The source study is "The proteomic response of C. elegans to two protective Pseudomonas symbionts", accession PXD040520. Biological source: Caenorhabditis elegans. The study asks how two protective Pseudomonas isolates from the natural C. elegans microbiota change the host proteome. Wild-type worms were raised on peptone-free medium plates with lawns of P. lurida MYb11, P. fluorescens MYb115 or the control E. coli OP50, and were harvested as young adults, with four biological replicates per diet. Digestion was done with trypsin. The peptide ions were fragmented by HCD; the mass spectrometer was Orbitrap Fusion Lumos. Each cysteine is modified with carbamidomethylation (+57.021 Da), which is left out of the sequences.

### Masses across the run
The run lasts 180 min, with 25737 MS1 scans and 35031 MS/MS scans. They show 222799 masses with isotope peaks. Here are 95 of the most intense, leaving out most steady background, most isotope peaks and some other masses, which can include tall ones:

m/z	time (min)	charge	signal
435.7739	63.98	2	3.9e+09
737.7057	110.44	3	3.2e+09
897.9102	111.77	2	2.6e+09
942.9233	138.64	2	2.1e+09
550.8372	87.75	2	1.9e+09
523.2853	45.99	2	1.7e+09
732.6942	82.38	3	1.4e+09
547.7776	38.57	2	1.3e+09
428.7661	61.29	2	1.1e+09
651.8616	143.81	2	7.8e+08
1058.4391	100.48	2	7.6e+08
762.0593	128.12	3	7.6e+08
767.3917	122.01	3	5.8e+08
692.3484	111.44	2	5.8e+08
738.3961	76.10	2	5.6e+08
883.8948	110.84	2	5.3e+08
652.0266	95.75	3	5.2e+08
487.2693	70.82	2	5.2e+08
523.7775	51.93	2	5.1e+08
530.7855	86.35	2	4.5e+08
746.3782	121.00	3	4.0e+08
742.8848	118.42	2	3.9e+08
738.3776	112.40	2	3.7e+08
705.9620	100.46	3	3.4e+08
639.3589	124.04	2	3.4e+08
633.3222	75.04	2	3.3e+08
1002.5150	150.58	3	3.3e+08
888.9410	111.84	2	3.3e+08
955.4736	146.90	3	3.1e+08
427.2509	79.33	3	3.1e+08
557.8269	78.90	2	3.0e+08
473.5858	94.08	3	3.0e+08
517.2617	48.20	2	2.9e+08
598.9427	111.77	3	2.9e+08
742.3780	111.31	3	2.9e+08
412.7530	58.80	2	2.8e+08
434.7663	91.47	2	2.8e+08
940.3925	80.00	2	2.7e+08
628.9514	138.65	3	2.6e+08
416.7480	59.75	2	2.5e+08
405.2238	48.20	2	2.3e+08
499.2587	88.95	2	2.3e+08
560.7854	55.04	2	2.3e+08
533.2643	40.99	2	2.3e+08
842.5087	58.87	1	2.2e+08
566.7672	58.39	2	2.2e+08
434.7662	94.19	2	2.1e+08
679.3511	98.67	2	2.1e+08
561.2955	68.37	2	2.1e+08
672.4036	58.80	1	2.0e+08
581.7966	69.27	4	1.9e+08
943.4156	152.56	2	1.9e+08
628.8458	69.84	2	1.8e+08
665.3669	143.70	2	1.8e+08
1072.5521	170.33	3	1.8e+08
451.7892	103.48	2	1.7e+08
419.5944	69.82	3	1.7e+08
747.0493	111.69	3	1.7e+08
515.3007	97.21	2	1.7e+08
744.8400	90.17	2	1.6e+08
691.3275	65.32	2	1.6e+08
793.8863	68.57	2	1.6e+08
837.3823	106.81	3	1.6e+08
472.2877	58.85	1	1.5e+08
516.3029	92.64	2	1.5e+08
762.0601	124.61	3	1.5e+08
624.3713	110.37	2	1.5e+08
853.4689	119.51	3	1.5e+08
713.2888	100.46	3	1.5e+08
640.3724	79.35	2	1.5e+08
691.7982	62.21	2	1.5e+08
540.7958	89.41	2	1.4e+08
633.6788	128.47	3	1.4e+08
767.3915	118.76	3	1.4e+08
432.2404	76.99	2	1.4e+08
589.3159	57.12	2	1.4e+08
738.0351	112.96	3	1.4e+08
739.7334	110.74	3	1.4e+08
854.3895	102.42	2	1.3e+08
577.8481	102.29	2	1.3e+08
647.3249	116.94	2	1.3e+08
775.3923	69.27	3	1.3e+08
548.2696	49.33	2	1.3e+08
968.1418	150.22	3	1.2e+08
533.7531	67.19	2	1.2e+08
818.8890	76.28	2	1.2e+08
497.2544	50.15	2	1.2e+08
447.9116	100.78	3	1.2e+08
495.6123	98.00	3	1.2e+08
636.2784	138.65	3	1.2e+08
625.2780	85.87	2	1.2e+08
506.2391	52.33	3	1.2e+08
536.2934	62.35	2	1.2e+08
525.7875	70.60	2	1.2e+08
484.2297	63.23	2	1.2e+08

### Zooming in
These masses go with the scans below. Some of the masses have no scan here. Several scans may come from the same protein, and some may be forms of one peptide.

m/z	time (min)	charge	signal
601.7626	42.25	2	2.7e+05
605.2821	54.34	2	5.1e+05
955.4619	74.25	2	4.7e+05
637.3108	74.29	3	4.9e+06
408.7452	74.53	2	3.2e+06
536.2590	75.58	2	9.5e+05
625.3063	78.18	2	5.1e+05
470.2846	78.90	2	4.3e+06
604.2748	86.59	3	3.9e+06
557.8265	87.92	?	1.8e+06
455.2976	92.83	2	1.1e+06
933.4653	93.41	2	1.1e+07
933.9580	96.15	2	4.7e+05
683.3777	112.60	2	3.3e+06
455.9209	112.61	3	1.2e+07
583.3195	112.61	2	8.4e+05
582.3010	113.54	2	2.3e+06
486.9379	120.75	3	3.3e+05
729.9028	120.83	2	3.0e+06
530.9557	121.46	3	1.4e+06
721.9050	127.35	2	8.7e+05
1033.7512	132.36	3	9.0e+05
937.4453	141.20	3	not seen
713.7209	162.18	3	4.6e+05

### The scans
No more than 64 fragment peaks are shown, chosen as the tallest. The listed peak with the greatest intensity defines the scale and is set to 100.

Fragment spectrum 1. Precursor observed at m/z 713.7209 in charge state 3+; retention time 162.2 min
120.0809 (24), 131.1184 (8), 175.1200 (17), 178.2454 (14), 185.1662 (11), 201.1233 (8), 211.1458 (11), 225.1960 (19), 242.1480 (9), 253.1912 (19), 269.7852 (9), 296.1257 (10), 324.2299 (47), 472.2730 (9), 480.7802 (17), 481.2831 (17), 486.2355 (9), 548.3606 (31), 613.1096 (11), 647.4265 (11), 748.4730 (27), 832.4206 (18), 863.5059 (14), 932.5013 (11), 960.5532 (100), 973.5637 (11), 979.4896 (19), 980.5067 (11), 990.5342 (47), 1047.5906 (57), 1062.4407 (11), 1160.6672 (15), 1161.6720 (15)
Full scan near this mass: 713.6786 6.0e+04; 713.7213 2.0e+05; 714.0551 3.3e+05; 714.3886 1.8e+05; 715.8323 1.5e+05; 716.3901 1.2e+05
Fragment matches:
120.08,immonium F
175.12,y1
201.12,int. LS
242.15,b2
472.27,y8-NH3 2+
480.78,y8 2+
481.28,y8 2+ isotope
548.36,y4
647.43,y5
748.47,y6
832.42,b7
863.51,y7
960.55,y8
979.49,b8
1047.59,y9
1160.67,y10
1161.67,y10 isotope
Candidate sequences:
- LQQFVSEFLSPDTVFILR (firm, 99%)

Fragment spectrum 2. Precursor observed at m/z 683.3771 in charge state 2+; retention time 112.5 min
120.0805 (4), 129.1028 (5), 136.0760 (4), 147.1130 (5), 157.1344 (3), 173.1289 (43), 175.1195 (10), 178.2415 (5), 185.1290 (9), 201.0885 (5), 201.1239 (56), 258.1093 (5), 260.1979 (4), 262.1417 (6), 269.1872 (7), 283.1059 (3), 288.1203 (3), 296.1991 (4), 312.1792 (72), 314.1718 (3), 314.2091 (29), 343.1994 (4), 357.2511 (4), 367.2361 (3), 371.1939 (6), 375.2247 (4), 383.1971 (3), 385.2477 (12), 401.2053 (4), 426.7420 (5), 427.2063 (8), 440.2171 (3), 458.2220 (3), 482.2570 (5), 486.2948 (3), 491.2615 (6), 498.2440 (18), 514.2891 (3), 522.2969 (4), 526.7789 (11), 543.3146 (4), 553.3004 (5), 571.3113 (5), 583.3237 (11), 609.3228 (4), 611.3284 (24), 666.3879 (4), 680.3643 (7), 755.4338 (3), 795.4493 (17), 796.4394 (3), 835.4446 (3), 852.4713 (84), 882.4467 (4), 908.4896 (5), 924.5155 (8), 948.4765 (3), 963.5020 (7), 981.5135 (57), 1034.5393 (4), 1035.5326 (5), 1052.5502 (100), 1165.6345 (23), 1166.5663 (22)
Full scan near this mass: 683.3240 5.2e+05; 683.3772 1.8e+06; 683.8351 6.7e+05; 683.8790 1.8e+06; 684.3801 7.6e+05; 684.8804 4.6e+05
Fragment matches:
157.13,int. IA-CO
173.13,a2
175.12,y1
185.13,int. IA
201.09,int. AE
201.12,b2
258.11,int. AEG
296.20,b3-H2O
312.18,y2
314.17,int. IAE
314.21,b3
357.25,a4
367.24,b4-H2O
371.19,int. IAEG
385.25,b4
426.74,y8 2+
427.21,y3
482.26,y9-H2O 2+
486.29,a5
491.26,y9 2+
498.24,y4
514.29,b5
526.78,y10 2+
543.31,a6
553.30,b6-H2O
571.31,b6
583.32,y11 2+
611.33,y5
666.39,b7-H2O
755.43,b8
795.45,y7
835.44,y8-NH3
852.47,y8
963.50,y9-H2O
981.51,y9
1034.54,y10-H2O
1035.53,y10-NH3
1052.55,y10
1165.63,y11
Candidate sequences:
- SLIAEGLALADHR (firm, 99%)

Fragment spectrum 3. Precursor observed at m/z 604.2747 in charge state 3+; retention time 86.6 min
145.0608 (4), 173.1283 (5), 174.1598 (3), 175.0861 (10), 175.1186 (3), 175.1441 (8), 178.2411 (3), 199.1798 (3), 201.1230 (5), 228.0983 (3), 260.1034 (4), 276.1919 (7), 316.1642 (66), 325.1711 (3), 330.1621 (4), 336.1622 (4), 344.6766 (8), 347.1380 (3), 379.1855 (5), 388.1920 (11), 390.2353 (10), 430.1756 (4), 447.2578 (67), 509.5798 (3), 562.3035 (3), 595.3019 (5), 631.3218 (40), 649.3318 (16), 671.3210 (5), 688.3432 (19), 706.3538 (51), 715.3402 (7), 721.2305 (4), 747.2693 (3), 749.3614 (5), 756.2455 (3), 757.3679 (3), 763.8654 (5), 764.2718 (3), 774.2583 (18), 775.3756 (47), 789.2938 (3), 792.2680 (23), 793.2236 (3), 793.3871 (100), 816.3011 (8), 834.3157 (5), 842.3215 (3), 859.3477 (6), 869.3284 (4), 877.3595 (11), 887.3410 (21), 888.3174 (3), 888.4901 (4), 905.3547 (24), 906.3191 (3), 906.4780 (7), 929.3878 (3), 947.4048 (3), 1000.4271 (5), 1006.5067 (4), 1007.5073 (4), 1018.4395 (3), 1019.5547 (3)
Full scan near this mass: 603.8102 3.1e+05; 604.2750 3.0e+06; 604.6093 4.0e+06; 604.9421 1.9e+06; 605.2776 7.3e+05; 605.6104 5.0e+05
Fragment matches: none
Candidate sequences: unassigned

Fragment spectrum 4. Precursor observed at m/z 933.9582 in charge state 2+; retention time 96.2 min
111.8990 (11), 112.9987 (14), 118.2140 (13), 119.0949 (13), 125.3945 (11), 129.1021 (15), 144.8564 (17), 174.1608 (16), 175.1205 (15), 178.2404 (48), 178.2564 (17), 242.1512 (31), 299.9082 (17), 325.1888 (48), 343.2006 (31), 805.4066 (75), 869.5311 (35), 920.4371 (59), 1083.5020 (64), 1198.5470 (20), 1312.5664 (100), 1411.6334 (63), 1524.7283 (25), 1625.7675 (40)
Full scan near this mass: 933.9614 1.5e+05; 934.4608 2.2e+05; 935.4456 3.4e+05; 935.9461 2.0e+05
Fragment matches:
175.12,y1
242.15,b2
325.19,b3-H2O
343.20,b3
805.41,y7
920.44,y8
1083.50,y9
1198.55,y10
1312.57,y11
1411.63,y12
1524.73,y13
1625.77,y14
Candidate sequences:
- LQTLVNDYN[Deamidated]TTEEVAR (firm, 99%)

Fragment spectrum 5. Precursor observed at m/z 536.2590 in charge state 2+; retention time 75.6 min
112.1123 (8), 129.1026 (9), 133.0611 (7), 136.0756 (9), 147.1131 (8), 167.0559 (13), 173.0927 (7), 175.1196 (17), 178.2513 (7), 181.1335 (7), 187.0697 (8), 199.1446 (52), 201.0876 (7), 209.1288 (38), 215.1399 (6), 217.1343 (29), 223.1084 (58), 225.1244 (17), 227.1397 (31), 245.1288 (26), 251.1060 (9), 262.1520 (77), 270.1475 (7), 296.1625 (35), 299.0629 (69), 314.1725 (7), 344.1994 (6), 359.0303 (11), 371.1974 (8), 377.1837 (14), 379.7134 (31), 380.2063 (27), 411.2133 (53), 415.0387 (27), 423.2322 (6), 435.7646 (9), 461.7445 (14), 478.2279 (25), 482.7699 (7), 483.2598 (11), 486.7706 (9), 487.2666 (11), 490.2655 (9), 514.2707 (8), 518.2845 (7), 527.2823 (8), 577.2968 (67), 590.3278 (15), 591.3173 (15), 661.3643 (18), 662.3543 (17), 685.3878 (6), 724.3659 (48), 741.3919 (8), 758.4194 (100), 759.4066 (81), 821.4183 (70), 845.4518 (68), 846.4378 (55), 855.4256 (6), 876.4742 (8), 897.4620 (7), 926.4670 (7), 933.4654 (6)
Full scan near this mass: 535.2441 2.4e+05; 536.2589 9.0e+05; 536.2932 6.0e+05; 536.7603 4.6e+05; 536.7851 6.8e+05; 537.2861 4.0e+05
Fragment matches:
136.08,immonium Y
175.12,y1
223.11,a2
245.13,y2-NH3
251.11,b2
262.15,y2
344.20,int. PFV
377.18,y3
411.21,y7 2+
478.23,y4
577.30,y5
724.37,y6
821.42,y7
Candidate sequences:
- SYPFVTDSR (firm, 99%)

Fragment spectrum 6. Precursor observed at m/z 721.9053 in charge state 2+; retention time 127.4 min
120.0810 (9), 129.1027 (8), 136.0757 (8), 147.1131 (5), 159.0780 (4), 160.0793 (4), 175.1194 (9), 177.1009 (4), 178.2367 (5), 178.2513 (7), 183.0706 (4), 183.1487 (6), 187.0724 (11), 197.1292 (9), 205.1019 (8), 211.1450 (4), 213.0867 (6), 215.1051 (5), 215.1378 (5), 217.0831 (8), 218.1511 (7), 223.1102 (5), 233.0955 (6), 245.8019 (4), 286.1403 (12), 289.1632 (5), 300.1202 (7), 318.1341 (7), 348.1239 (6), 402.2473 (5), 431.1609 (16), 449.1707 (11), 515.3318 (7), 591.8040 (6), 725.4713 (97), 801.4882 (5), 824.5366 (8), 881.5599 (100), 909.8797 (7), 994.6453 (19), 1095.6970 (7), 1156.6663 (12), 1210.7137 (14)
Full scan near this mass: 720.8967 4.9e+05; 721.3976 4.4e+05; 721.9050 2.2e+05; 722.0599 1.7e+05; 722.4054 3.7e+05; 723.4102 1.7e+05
Fragment matches:
175.12,y1
183.15,int. PI-CO
197.13,int. VP
205.10,a2
211.15,int. PI
215.14,int. TI
217.08,int. TD
233.10,b2
289.16,y2
348.12,b3
402.25,y3
431.16,b4-H2O
449.17,b4
515.33,y4
725.47,y6
824.54,y7
881.56,y8
994.65,y9
1095.70,y10
1210.71,y11
Candidate sequences:
- MTDTIGVPILLNR (firm, 99%)

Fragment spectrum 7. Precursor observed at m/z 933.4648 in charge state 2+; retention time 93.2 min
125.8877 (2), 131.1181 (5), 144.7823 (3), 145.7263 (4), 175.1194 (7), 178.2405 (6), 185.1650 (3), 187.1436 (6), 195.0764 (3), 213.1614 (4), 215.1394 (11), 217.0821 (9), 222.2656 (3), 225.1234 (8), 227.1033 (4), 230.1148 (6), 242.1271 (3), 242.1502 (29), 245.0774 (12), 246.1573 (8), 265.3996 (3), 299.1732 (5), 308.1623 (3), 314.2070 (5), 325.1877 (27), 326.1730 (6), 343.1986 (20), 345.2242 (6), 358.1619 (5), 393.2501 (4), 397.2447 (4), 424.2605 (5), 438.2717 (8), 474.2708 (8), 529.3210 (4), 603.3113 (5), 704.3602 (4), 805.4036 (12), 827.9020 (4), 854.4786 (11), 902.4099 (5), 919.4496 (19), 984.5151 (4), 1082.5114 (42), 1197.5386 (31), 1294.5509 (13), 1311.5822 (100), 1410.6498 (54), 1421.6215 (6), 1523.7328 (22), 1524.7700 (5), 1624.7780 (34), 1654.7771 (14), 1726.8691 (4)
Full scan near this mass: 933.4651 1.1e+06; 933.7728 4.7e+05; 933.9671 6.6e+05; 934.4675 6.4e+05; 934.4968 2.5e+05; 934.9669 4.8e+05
Compared with scan 4, the neutral mass is about 0.99 Da lighter. Shared peaks include that scan's b2, b3, y1 and y7. Shifted by that mass: scan 4's y8 to 919.45, y9 to 1082.51, y10 to 1197.54, y11 to 1311.58, y12 to 1410.65.
Fragment matches:
175.12,y1
185.17,int. LV-CO
187.14,int. TL-CO
213.16,int. LV
215.14,int. TL
225.12,b2-NH3
230.11,int. QT
242.15,b2
246.16,y2
314.21,int. TLV
325.19,b3-H2O
326.17,b3-NH3
343.20,b3
345.22,y3
358.16,int. EEV
438.27,b4-H2O
474.27,y4
603.31,y5
704.36,y6
805.40,y7
919.45,y8
1082.51,y9
1197.54,y10
1294.55,y11-NH3
1311.58,y11
1410.65,y12
1523.73,y13
1624.78,y14
Candidate sequences:
- LQTLVNDYNTTEEVAR (firm, 99%)

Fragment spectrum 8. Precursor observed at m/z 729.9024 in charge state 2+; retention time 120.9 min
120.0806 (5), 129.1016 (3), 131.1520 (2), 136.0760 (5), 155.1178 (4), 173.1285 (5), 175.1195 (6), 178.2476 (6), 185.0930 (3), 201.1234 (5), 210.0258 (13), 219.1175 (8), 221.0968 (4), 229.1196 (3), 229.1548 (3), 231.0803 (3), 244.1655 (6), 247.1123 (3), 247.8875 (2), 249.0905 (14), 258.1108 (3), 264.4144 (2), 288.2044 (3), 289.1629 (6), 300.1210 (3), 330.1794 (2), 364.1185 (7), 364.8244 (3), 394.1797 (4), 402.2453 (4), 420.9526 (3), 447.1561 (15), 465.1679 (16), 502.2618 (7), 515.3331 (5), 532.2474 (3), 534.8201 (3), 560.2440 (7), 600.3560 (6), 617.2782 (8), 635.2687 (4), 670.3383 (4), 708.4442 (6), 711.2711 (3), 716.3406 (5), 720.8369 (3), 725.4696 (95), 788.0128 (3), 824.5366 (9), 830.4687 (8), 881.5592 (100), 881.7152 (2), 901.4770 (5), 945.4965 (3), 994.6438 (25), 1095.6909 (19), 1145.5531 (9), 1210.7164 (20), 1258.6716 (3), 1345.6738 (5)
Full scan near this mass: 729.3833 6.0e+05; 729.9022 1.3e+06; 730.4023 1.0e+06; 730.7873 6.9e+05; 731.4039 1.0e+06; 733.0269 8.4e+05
Compared with scan 6, this peptide measures about 15.99 Da heavier. Shared peaks include scan 6's y3, y4, y6, y7, y8, y9, y10 and y11. Shifted by that mass: that scan's b2 to 249.09, b3 to 364.12, b4 to 465.17.
Fragment matches:
175.12,y1
185.09,b2-CH4SO
221.10,a2
231.08,b2-H2O
249.09,b2
289.16,y2
300.12,b3-CH4SO
364.12,b3
402.25,y3
447.16,b4-H2O
465.17,b4
515.33,y4
560.24,b5-H2O
635.27,b6
670.34,b7-CH4SO
708.44,y6-NH3
725.47,y6
824.54,y7
881.56,y8
994.64,y9
1095.69,y10
1210.72,y11
Candidate sequences:
- M[Oxidation]TDTIGVPILLNR (firm, 99%)

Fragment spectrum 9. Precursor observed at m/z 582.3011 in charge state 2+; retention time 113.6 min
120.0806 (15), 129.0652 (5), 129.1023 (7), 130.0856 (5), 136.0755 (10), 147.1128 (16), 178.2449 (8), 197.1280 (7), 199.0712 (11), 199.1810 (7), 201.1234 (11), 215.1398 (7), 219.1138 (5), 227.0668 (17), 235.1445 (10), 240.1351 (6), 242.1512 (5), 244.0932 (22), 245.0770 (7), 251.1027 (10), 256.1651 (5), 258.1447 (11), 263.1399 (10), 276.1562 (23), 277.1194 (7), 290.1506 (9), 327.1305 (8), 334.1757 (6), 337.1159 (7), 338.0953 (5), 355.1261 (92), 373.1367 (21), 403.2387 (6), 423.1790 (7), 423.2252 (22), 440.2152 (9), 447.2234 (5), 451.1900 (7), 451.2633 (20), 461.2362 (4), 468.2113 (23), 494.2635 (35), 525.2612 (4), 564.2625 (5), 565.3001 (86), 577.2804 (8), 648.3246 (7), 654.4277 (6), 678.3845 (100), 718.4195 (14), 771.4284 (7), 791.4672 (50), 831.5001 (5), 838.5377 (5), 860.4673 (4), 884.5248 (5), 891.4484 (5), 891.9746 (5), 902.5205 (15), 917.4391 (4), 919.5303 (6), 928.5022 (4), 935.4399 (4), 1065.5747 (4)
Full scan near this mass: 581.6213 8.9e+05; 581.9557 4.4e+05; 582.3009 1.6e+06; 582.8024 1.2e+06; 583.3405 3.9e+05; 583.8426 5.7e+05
Fragment matches:
120.08,immonium F
129.10,y1-H2O
130.09,y1-NH3
147.11,y1
219.11,int. AF
227.07,b2-H2O
242.15,int. QL
244.09,int. DQ
245.08,b2
256.17,int. LAA
258.14,y2-H2O
276.16,y2
277.12,int. FE
290.15,int. AAF
355.13,b3-H2O
373.14,b3
403.24,int. LAAF
423.23,y3
451.26,y8-H2O 2+
468.21,b4-H2O
494.26,y4
565.30,y5
678.38,y6
791.47,y7
919.53,y8
Candidate sequences:
- EDQLLAAFEK (firm, 99%)

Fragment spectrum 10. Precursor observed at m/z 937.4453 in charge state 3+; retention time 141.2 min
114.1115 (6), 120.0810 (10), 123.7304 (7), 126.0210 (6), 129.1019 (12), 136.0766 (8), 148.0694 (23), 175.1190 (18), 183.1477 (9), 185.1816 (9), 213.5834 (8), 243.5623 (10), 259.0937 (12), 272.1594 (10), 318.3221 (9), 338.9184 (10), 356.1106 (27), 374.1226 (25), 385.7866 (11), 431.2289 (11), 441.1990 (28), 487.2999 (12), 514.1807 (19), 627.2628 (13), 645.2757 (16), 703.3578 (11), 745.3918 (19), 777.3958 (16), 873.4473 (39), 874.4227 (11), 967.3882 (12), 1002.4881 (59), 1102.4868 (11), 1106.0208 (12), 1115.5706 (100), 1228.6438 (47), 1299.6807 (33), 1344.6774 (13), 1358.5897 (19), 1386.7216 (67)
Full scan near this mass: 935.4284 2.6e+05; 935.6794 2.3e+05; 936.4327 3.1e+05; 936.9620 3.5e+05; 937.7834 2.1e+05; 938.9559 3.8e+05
Fragment matches: none
Candidate sequences: no confident match

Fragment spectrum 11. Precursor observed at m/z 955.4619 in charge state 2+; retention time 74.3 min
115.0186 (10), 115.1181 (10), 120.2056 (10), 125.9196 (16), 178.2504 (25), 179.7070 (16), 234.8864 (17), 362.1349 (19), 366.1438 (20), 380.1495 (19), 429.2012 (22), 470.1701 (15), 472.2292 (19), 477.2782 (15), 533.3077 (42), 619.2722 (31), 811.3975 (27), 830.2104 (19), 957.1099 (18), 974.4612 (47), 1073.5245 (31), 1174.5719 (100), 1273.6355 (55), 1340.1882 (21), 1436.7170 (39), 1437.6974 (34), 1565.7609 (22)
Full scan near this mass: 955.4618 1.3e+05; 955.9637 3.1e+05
Fragment matches:
362.13,int. SEY-H2O
380.15,int. SEY
533.31,y5
619.27,b6-H2O
811.40,y7
974.46,y8
1073.52,y9
1174.57,y10
1273.64,y11
1436.72,y12
1565.76,y13
Candidate sequences:
- VGTSEYVTVYYDSGNKK (firm, 99%)

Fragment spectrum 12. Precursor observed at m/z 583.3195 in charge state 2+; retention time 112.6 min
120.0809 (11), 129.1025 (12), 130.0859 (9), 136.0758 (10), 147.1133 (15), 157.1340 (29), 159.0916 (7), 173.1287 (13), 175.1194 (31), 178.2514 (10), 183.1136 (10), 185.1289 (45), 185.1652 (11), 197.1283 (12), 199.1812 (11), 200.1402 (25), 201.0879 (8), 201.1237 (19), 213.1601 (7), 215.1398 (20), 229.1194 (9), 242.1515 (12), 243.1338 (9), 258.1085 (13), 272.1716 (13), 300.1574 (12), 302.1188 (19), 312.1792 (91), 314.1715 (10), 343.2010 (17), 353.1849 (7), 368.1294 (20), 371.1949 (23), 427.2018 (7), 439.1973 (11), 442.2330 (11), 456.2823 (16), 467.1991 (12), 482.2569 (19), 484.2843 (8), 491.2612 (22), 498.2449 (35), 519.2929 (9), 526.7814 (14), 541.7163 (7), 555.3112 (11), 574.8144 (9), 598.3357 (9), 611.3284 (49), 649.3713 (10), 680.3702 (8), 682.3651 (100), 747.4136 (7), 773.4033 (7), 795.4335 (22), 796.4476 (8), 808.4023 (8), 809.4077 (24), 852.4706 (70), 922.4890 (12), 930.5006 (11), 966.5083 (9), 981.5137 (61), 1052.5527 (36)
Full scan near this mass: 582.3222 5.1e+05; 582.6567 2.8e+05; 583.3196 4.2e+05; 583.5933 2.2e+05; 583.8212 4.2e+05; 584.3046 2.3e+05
Against scan 2, this peptide measures about 200.12 Da lighter. The two peak together, so the shorter may have broken off the longer in the ion source. The peaks in common include scan 2's y3, y4, y5, y8, y9, y9 2+, y10 and y10 2+. Shifted by that mass: scan 2's b4 to 185.13 (b2 here), b5 to 314.17 (b3 here), b6 to 371.19 (b4 here), b8 to 555.31 (b6 here).
Fragment matches:
157.13,a2
175.12,y1
185.13,b2
201.09,int. AE
242.15,int. GLA
258.11,int. AEG
300.16,int. EGL
312.18,y2
314.17,b3
343.20,a4
353.18,b4-H2O
371.19,b4
427.20,y3
482.26,y9-H2O 2+
491.26,y9 2+
498.24,y4
526.78,y10 2+
555.31,b6
611.33,y5
682.37,y6
852.47,y8
981.51,y9
1052.55,y10
Candidate sequences:
- IAEGLALADHR (firm, 99%)

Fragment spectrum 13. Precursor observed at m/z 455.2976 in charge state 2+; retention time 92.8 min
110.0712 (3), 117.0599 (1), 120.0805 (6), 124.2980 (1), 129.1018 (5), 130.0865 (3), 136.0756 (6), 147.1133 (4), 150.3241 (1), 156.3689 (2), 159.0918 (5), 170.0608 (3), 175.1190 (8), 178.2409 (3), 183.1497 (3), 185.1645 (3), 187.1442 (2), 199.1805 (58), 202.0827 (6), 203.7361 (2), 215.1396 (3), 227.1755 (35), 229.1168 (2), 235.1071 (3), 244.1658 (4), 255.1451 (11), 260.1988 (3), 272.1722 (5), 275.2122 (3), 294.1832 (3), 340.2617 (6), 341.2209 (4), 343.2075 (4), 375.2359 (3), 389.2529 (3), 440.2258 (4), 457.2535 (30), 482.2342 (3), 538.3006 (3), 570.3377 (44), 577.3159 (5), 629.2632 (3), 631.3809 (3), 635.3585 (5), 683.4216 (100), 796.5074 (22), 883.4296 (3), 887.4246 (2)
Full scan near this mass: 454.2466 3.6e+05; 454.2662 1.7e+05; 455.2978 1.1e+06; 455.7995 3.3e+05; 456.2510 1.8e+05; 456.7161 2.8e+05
Fragment matches:
175.12,y1
199.18,a2
227.18,b2
255.15,y2-NH3
272.17,y2
340.26,b3
341.22,int. LLN
343.21,y3
440.23,y4-NH3
457.25,y4
570.34,y5
683.42,y6
796.51,y7
Candidate sequences:
- ILLLNAPR (firm, 99%)

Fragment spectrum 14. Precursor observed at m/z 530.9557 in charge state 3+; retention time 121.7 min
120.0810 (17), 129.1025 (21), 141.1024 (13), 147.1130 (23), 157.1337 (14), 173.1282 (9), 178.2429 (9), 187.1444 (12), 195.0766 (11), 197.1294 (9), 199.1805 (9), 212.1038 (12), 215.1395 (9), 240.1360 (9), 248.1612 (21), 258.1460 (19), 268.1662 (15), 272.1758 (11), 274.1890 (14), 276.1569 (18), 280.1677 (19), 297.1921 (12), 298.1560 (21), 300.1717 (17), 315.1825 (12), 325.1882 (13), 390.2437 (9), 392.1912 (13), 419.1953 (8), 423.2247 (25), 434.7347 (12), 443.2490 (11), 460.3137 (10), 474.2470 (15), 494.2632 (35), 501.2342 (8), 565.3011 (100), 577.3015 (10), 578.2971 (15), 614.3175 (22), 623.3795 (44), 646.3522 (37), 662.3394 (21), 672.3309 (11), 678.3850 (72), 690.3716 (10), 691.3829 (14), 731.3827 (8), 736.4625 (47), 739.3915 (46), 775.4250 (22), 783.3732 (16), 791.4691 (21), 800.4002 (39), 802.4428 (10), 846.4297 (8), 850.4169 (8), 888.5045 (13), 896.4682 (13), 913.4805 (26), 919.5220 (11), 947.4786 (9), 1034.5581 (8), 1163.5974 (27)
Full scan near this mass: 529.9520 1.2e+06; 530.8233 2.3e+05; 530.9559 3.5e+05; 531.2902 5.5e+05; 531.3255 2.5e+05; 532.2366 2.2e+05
Compared with scan 9, this peptide measures about 427.26 Da heavier. Recurring here: that scan's y1, y2, y3, y4, y5, y6, y7 and y8. Shifted by that mass: scan 9's b2 to 672.33 (b5 here), b3 to 800.40 (b6 here).
Fragment matches:
120.08,immonium F
129.10,y1-H2O
147.11,y1
258.15,y2-H2O
272.18,a2
276.16,y2
300.17,b2
315.18,int. WK
392.19,b6-NH3 2+
419.20,int. AAFE
423.22,y3
494.26,y4
501.23,int. KEDQ
565.30,y5
646.35,y11 2+
672.33,b5
678.39,y6
739.39,y12 2+
783.37,b6-NH3
791.47,y7
800.40,b6
913.48,b7
919.52,y8
1034.56,y9
1163.60,y10
Candidate sequences:
- IWKEDQLLAAFEK (firm, 99%)

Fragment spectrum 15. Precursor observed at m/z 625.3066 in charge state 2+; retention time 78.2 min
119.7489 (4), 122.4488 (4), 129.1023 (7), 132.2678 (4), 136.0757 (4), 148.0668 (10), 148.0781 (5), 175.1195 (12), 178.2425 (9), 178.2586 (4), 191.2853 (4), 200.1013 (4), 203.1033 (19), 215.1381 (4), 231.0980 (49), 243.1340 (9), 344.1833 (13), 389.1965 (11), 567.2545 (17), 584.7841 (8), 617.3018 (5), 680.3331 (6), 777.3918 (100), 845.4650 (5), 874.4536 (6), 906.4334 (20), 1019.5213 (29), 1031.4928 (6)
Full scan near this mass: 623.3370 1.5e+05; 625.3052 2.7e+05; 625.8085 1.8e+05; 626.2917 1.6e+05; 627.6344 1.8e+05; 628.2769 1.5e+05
Fragment matches:
136.08,immonium Y
175.12,y1
203.10,a2
215.14,int. EL-CO
231.10,b2
243.13,int. EL
344.18,b3
389.20,y7 2+
567.25,y5
680.33,y6
777.39,y7
906.43,y8
1019.52,y9
Candidate sequences:
- TELEPIGGYDR (firm, 99%)

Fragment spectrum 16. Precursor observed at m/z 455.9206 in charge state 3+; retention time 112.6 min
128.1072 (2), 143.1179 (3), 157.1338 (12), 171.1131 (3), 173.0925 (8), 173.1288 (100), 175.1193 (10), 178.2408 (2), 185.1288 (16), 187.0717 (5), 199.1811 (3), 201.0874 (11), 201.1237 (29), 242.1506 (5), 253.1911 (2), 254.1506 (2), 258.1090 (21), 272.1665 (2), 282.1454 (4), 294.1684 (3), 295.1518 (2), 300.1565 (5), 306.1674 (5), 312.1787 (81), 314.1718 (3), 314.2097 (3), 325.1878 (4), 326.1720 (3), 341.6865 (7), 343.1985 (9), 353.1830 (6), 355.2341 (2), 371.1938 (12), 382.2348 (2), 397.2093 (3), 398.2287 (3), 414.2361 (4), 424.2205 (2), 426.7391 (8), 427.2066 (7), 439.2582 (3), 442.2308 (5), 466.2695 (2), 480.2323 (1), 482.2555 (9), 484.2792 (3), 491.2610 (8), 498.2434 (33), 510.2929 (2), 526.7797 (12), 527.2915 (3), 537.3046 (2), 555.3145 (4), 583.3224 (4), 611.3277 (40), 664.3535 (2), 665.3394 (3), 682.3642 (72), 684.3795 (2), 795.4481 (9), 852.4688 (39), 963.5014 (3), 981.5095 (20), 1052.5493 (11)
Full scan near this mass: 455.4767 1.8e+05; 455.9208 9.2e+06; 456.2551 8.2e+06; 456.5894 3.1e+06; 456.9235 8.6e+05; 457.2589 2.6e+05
The same neutral mass as scan 2, at another charge and at about the same time. Shared peaks include that scan's y7, y8, y8 2+, y9, y9 2+, y10, y10 2+ and y11 2+.
Fragment matches:
143.12,int. GL-CO
157.13,int. IA-CO
171.11,int. GL
173.09,int. AE-CO
173.13,a2
175.12,y1
185.13,int. IA
187.07,int. EG
201.09,int. AE
201.12,b2
242.15,int. GLA
258.11,int. AEG
282.15,int. EGL-H2O
294.17,y2-H2O
295.15,y2-NH3
300.16,int. EGL
306.17,y5 2+
312.18,y2
314.17,int. IAE
314.21,b3
341.69,y6 2+
355.23,int. GLAL
371.19,int. IAEG
398.23,y7 2+
426.74,y8 2+
427.21,y3
480.23,y4-H2O
482.26,y9-H2O 2+
491.26,y9 2+
498.24,y4
526.78,y10 2+
583.32,y11 2+
611.33,y5
664.35,y6-H2O
665.34,y6-NH3
682.36,y6
795.45,y7
852.47,y8
963.50,y9-H2O
981.51,y9
1052.55,y10
Candidate sequences:
- SLIAEGLALADHR (firm, 99%)

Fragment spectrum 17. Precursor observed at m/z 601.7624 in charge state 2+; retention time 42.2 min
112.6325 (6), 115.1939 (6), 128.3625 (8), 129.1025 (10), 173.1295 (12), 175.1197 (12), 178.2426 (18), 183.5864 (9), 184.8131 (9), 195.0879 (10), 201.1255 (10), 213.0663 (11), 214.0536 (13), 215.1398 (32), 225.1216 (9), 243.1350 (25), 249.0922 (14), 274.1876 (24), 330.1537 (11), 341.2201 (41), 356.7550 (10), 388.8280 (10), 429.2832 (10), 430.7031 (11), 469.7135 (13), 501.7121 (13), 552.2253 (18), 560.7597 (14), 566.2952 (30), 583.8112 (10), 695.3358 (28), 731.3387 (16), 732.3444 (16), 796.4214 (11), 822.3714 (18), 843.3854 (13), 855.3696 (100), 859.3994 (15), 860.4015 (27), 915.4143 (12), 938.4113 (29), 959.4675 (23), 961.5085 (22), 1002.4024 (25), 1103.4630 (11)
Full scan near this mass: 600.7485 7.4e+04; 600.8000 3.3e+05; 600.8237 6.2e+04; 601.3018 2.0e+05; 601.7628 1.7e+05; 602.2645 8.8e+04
Fragment matches:
173.13,a2
175.12,y1
201.13,b2
274.19,y2
330.15,b3-H2O
501.71,y7 2+
552.23,y8 2+
566.30,y4
695.34,y5
855.37,y6
938.41,y7-CH4SO
1002.40,y7
1103.46,y8
Candidate sequences:
- VTM[Oxidation]CEYEVR (firm, 99%)

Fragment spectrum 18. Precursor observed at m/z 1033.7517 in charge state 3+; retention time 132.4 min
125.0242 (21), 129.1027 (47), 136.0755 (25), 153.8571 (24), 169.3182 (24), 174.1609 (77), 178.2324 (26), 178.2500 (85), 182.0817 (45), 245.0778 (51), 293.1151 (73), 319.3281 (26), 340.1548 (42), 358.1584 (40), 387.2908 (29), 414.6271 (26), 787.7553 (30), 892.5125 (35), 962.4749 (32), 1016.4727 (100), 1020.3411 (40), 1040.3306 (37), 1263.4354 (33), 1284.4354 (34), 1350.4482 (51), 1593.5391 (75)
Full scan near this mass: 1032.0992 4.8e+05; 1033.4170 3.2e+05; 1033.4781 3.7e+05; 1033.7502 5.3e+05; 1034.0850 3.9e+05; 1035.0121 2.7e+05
Fragment matches: none
Candidate sequences: unassigned

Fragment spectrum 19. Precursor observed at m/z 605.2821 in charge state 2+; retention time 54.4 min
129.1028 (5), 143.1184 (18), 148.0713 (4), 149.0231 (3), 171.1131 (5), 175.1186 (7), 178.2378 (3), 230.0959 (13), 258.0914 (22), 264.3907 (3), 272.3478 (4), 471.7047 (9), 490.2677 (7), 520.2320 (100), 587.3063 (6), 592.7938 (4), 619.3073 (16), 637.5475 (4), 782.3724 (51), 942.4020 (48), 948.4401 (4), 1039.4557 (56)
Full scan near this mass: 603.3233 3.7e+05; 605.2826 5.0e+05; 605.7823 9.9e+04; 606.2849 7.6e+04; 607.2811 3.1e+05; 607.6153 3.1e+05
Fragment matches:
143.12,a2
171.11,b2
175.12,y1
230.10,int. PC-CO
258.09,int. PC
471.70,y7 2+
490.27,y4
520.23,y8 2+
619.31,y5
782.37,y6
942.40,y7
1039.46,y8
Candidate sequences:
- AVPCYEESVR (firm, 99%)

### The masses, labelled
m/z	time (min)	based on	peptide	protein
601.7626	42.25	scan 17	VTM[Oxidation]CEYEVR	inx-12
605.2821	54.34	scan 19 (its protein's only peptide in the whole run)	AVPCYEESVR	F25B5.6 (rests on one peptide)
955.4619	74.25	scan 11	VGTSEYVTVYYDSGNKK	tsn-1
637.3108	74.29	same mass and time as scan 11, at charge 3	VGTSEYVTVYYDSGNKK	tsn-1
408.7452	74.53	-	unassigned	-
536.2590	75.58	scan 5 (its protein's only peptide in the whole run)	SYPFVTDSR	clh-1 (rests on one peptide)
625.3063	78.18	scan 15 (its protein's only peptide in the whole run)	TELEPIGGYDR	NADH:flavin oxidoreductase/NADH oxidase N-terminal domain-containing protein (Q23090) (rests on one peptide)
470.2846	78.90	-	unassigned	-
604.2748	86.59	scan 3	unassigned	-
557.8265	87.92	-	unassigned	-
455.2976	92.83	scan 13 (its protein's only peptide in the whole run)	ILLLNAPR	gss-1 (rests on one peptide)
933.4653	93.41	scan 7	LQTLVNDYNTTEEVAR	tsn-1
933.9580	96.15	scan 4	LQTLVNDYN[Deamidated]TTEEVAR	tsn-1
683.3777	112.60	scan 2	SLIAEGLALADHR	tsn-1
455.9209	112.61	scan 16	SLIAEGLALADHR	tsn-1
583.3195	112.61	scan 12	IAEGLALADHR	tsn-1
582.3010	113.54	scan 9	EDQLLAAFEK	nars-1
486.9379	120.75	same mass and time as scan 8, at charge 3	M[Oxidation]TDTIGVPILLNR	nars-1
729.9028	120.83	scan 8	M[Oxidation]TDTIGVPILLNR	nars-1
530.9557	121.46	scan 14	IWKEDQLLAAFEK	nars-1
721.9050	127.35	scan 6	MTDTIGVPILLNR	nars-1
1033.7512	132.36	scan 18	unassigned	-
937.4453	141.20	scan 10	unassigned	-
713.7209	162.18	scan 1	LQQFVSEFLSPDTVFILR	inx-12

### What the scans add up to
- Scans 1 and 17: 2 peptides of Innexin-12 (inx-12, O01634). These scans cover residues 253-261 and 338-355 of its 408 residues.
- Scans 2, 4, 7, 11, 12 and 16: 4 peptides of Staphylococcal nuclease domain-containing protein 1 (tsn-1, Q19328). These scans cover residues 843-859, 865-877 and 882-897 of its 914 residues.
- Scans 6, 8, 9 and 14: 3 peptides of Asparagine--tRNA ligase, cytoplasmic (nars-1, Q19722). These scans cover residues 424-436 and 476-488 of its 545 residues.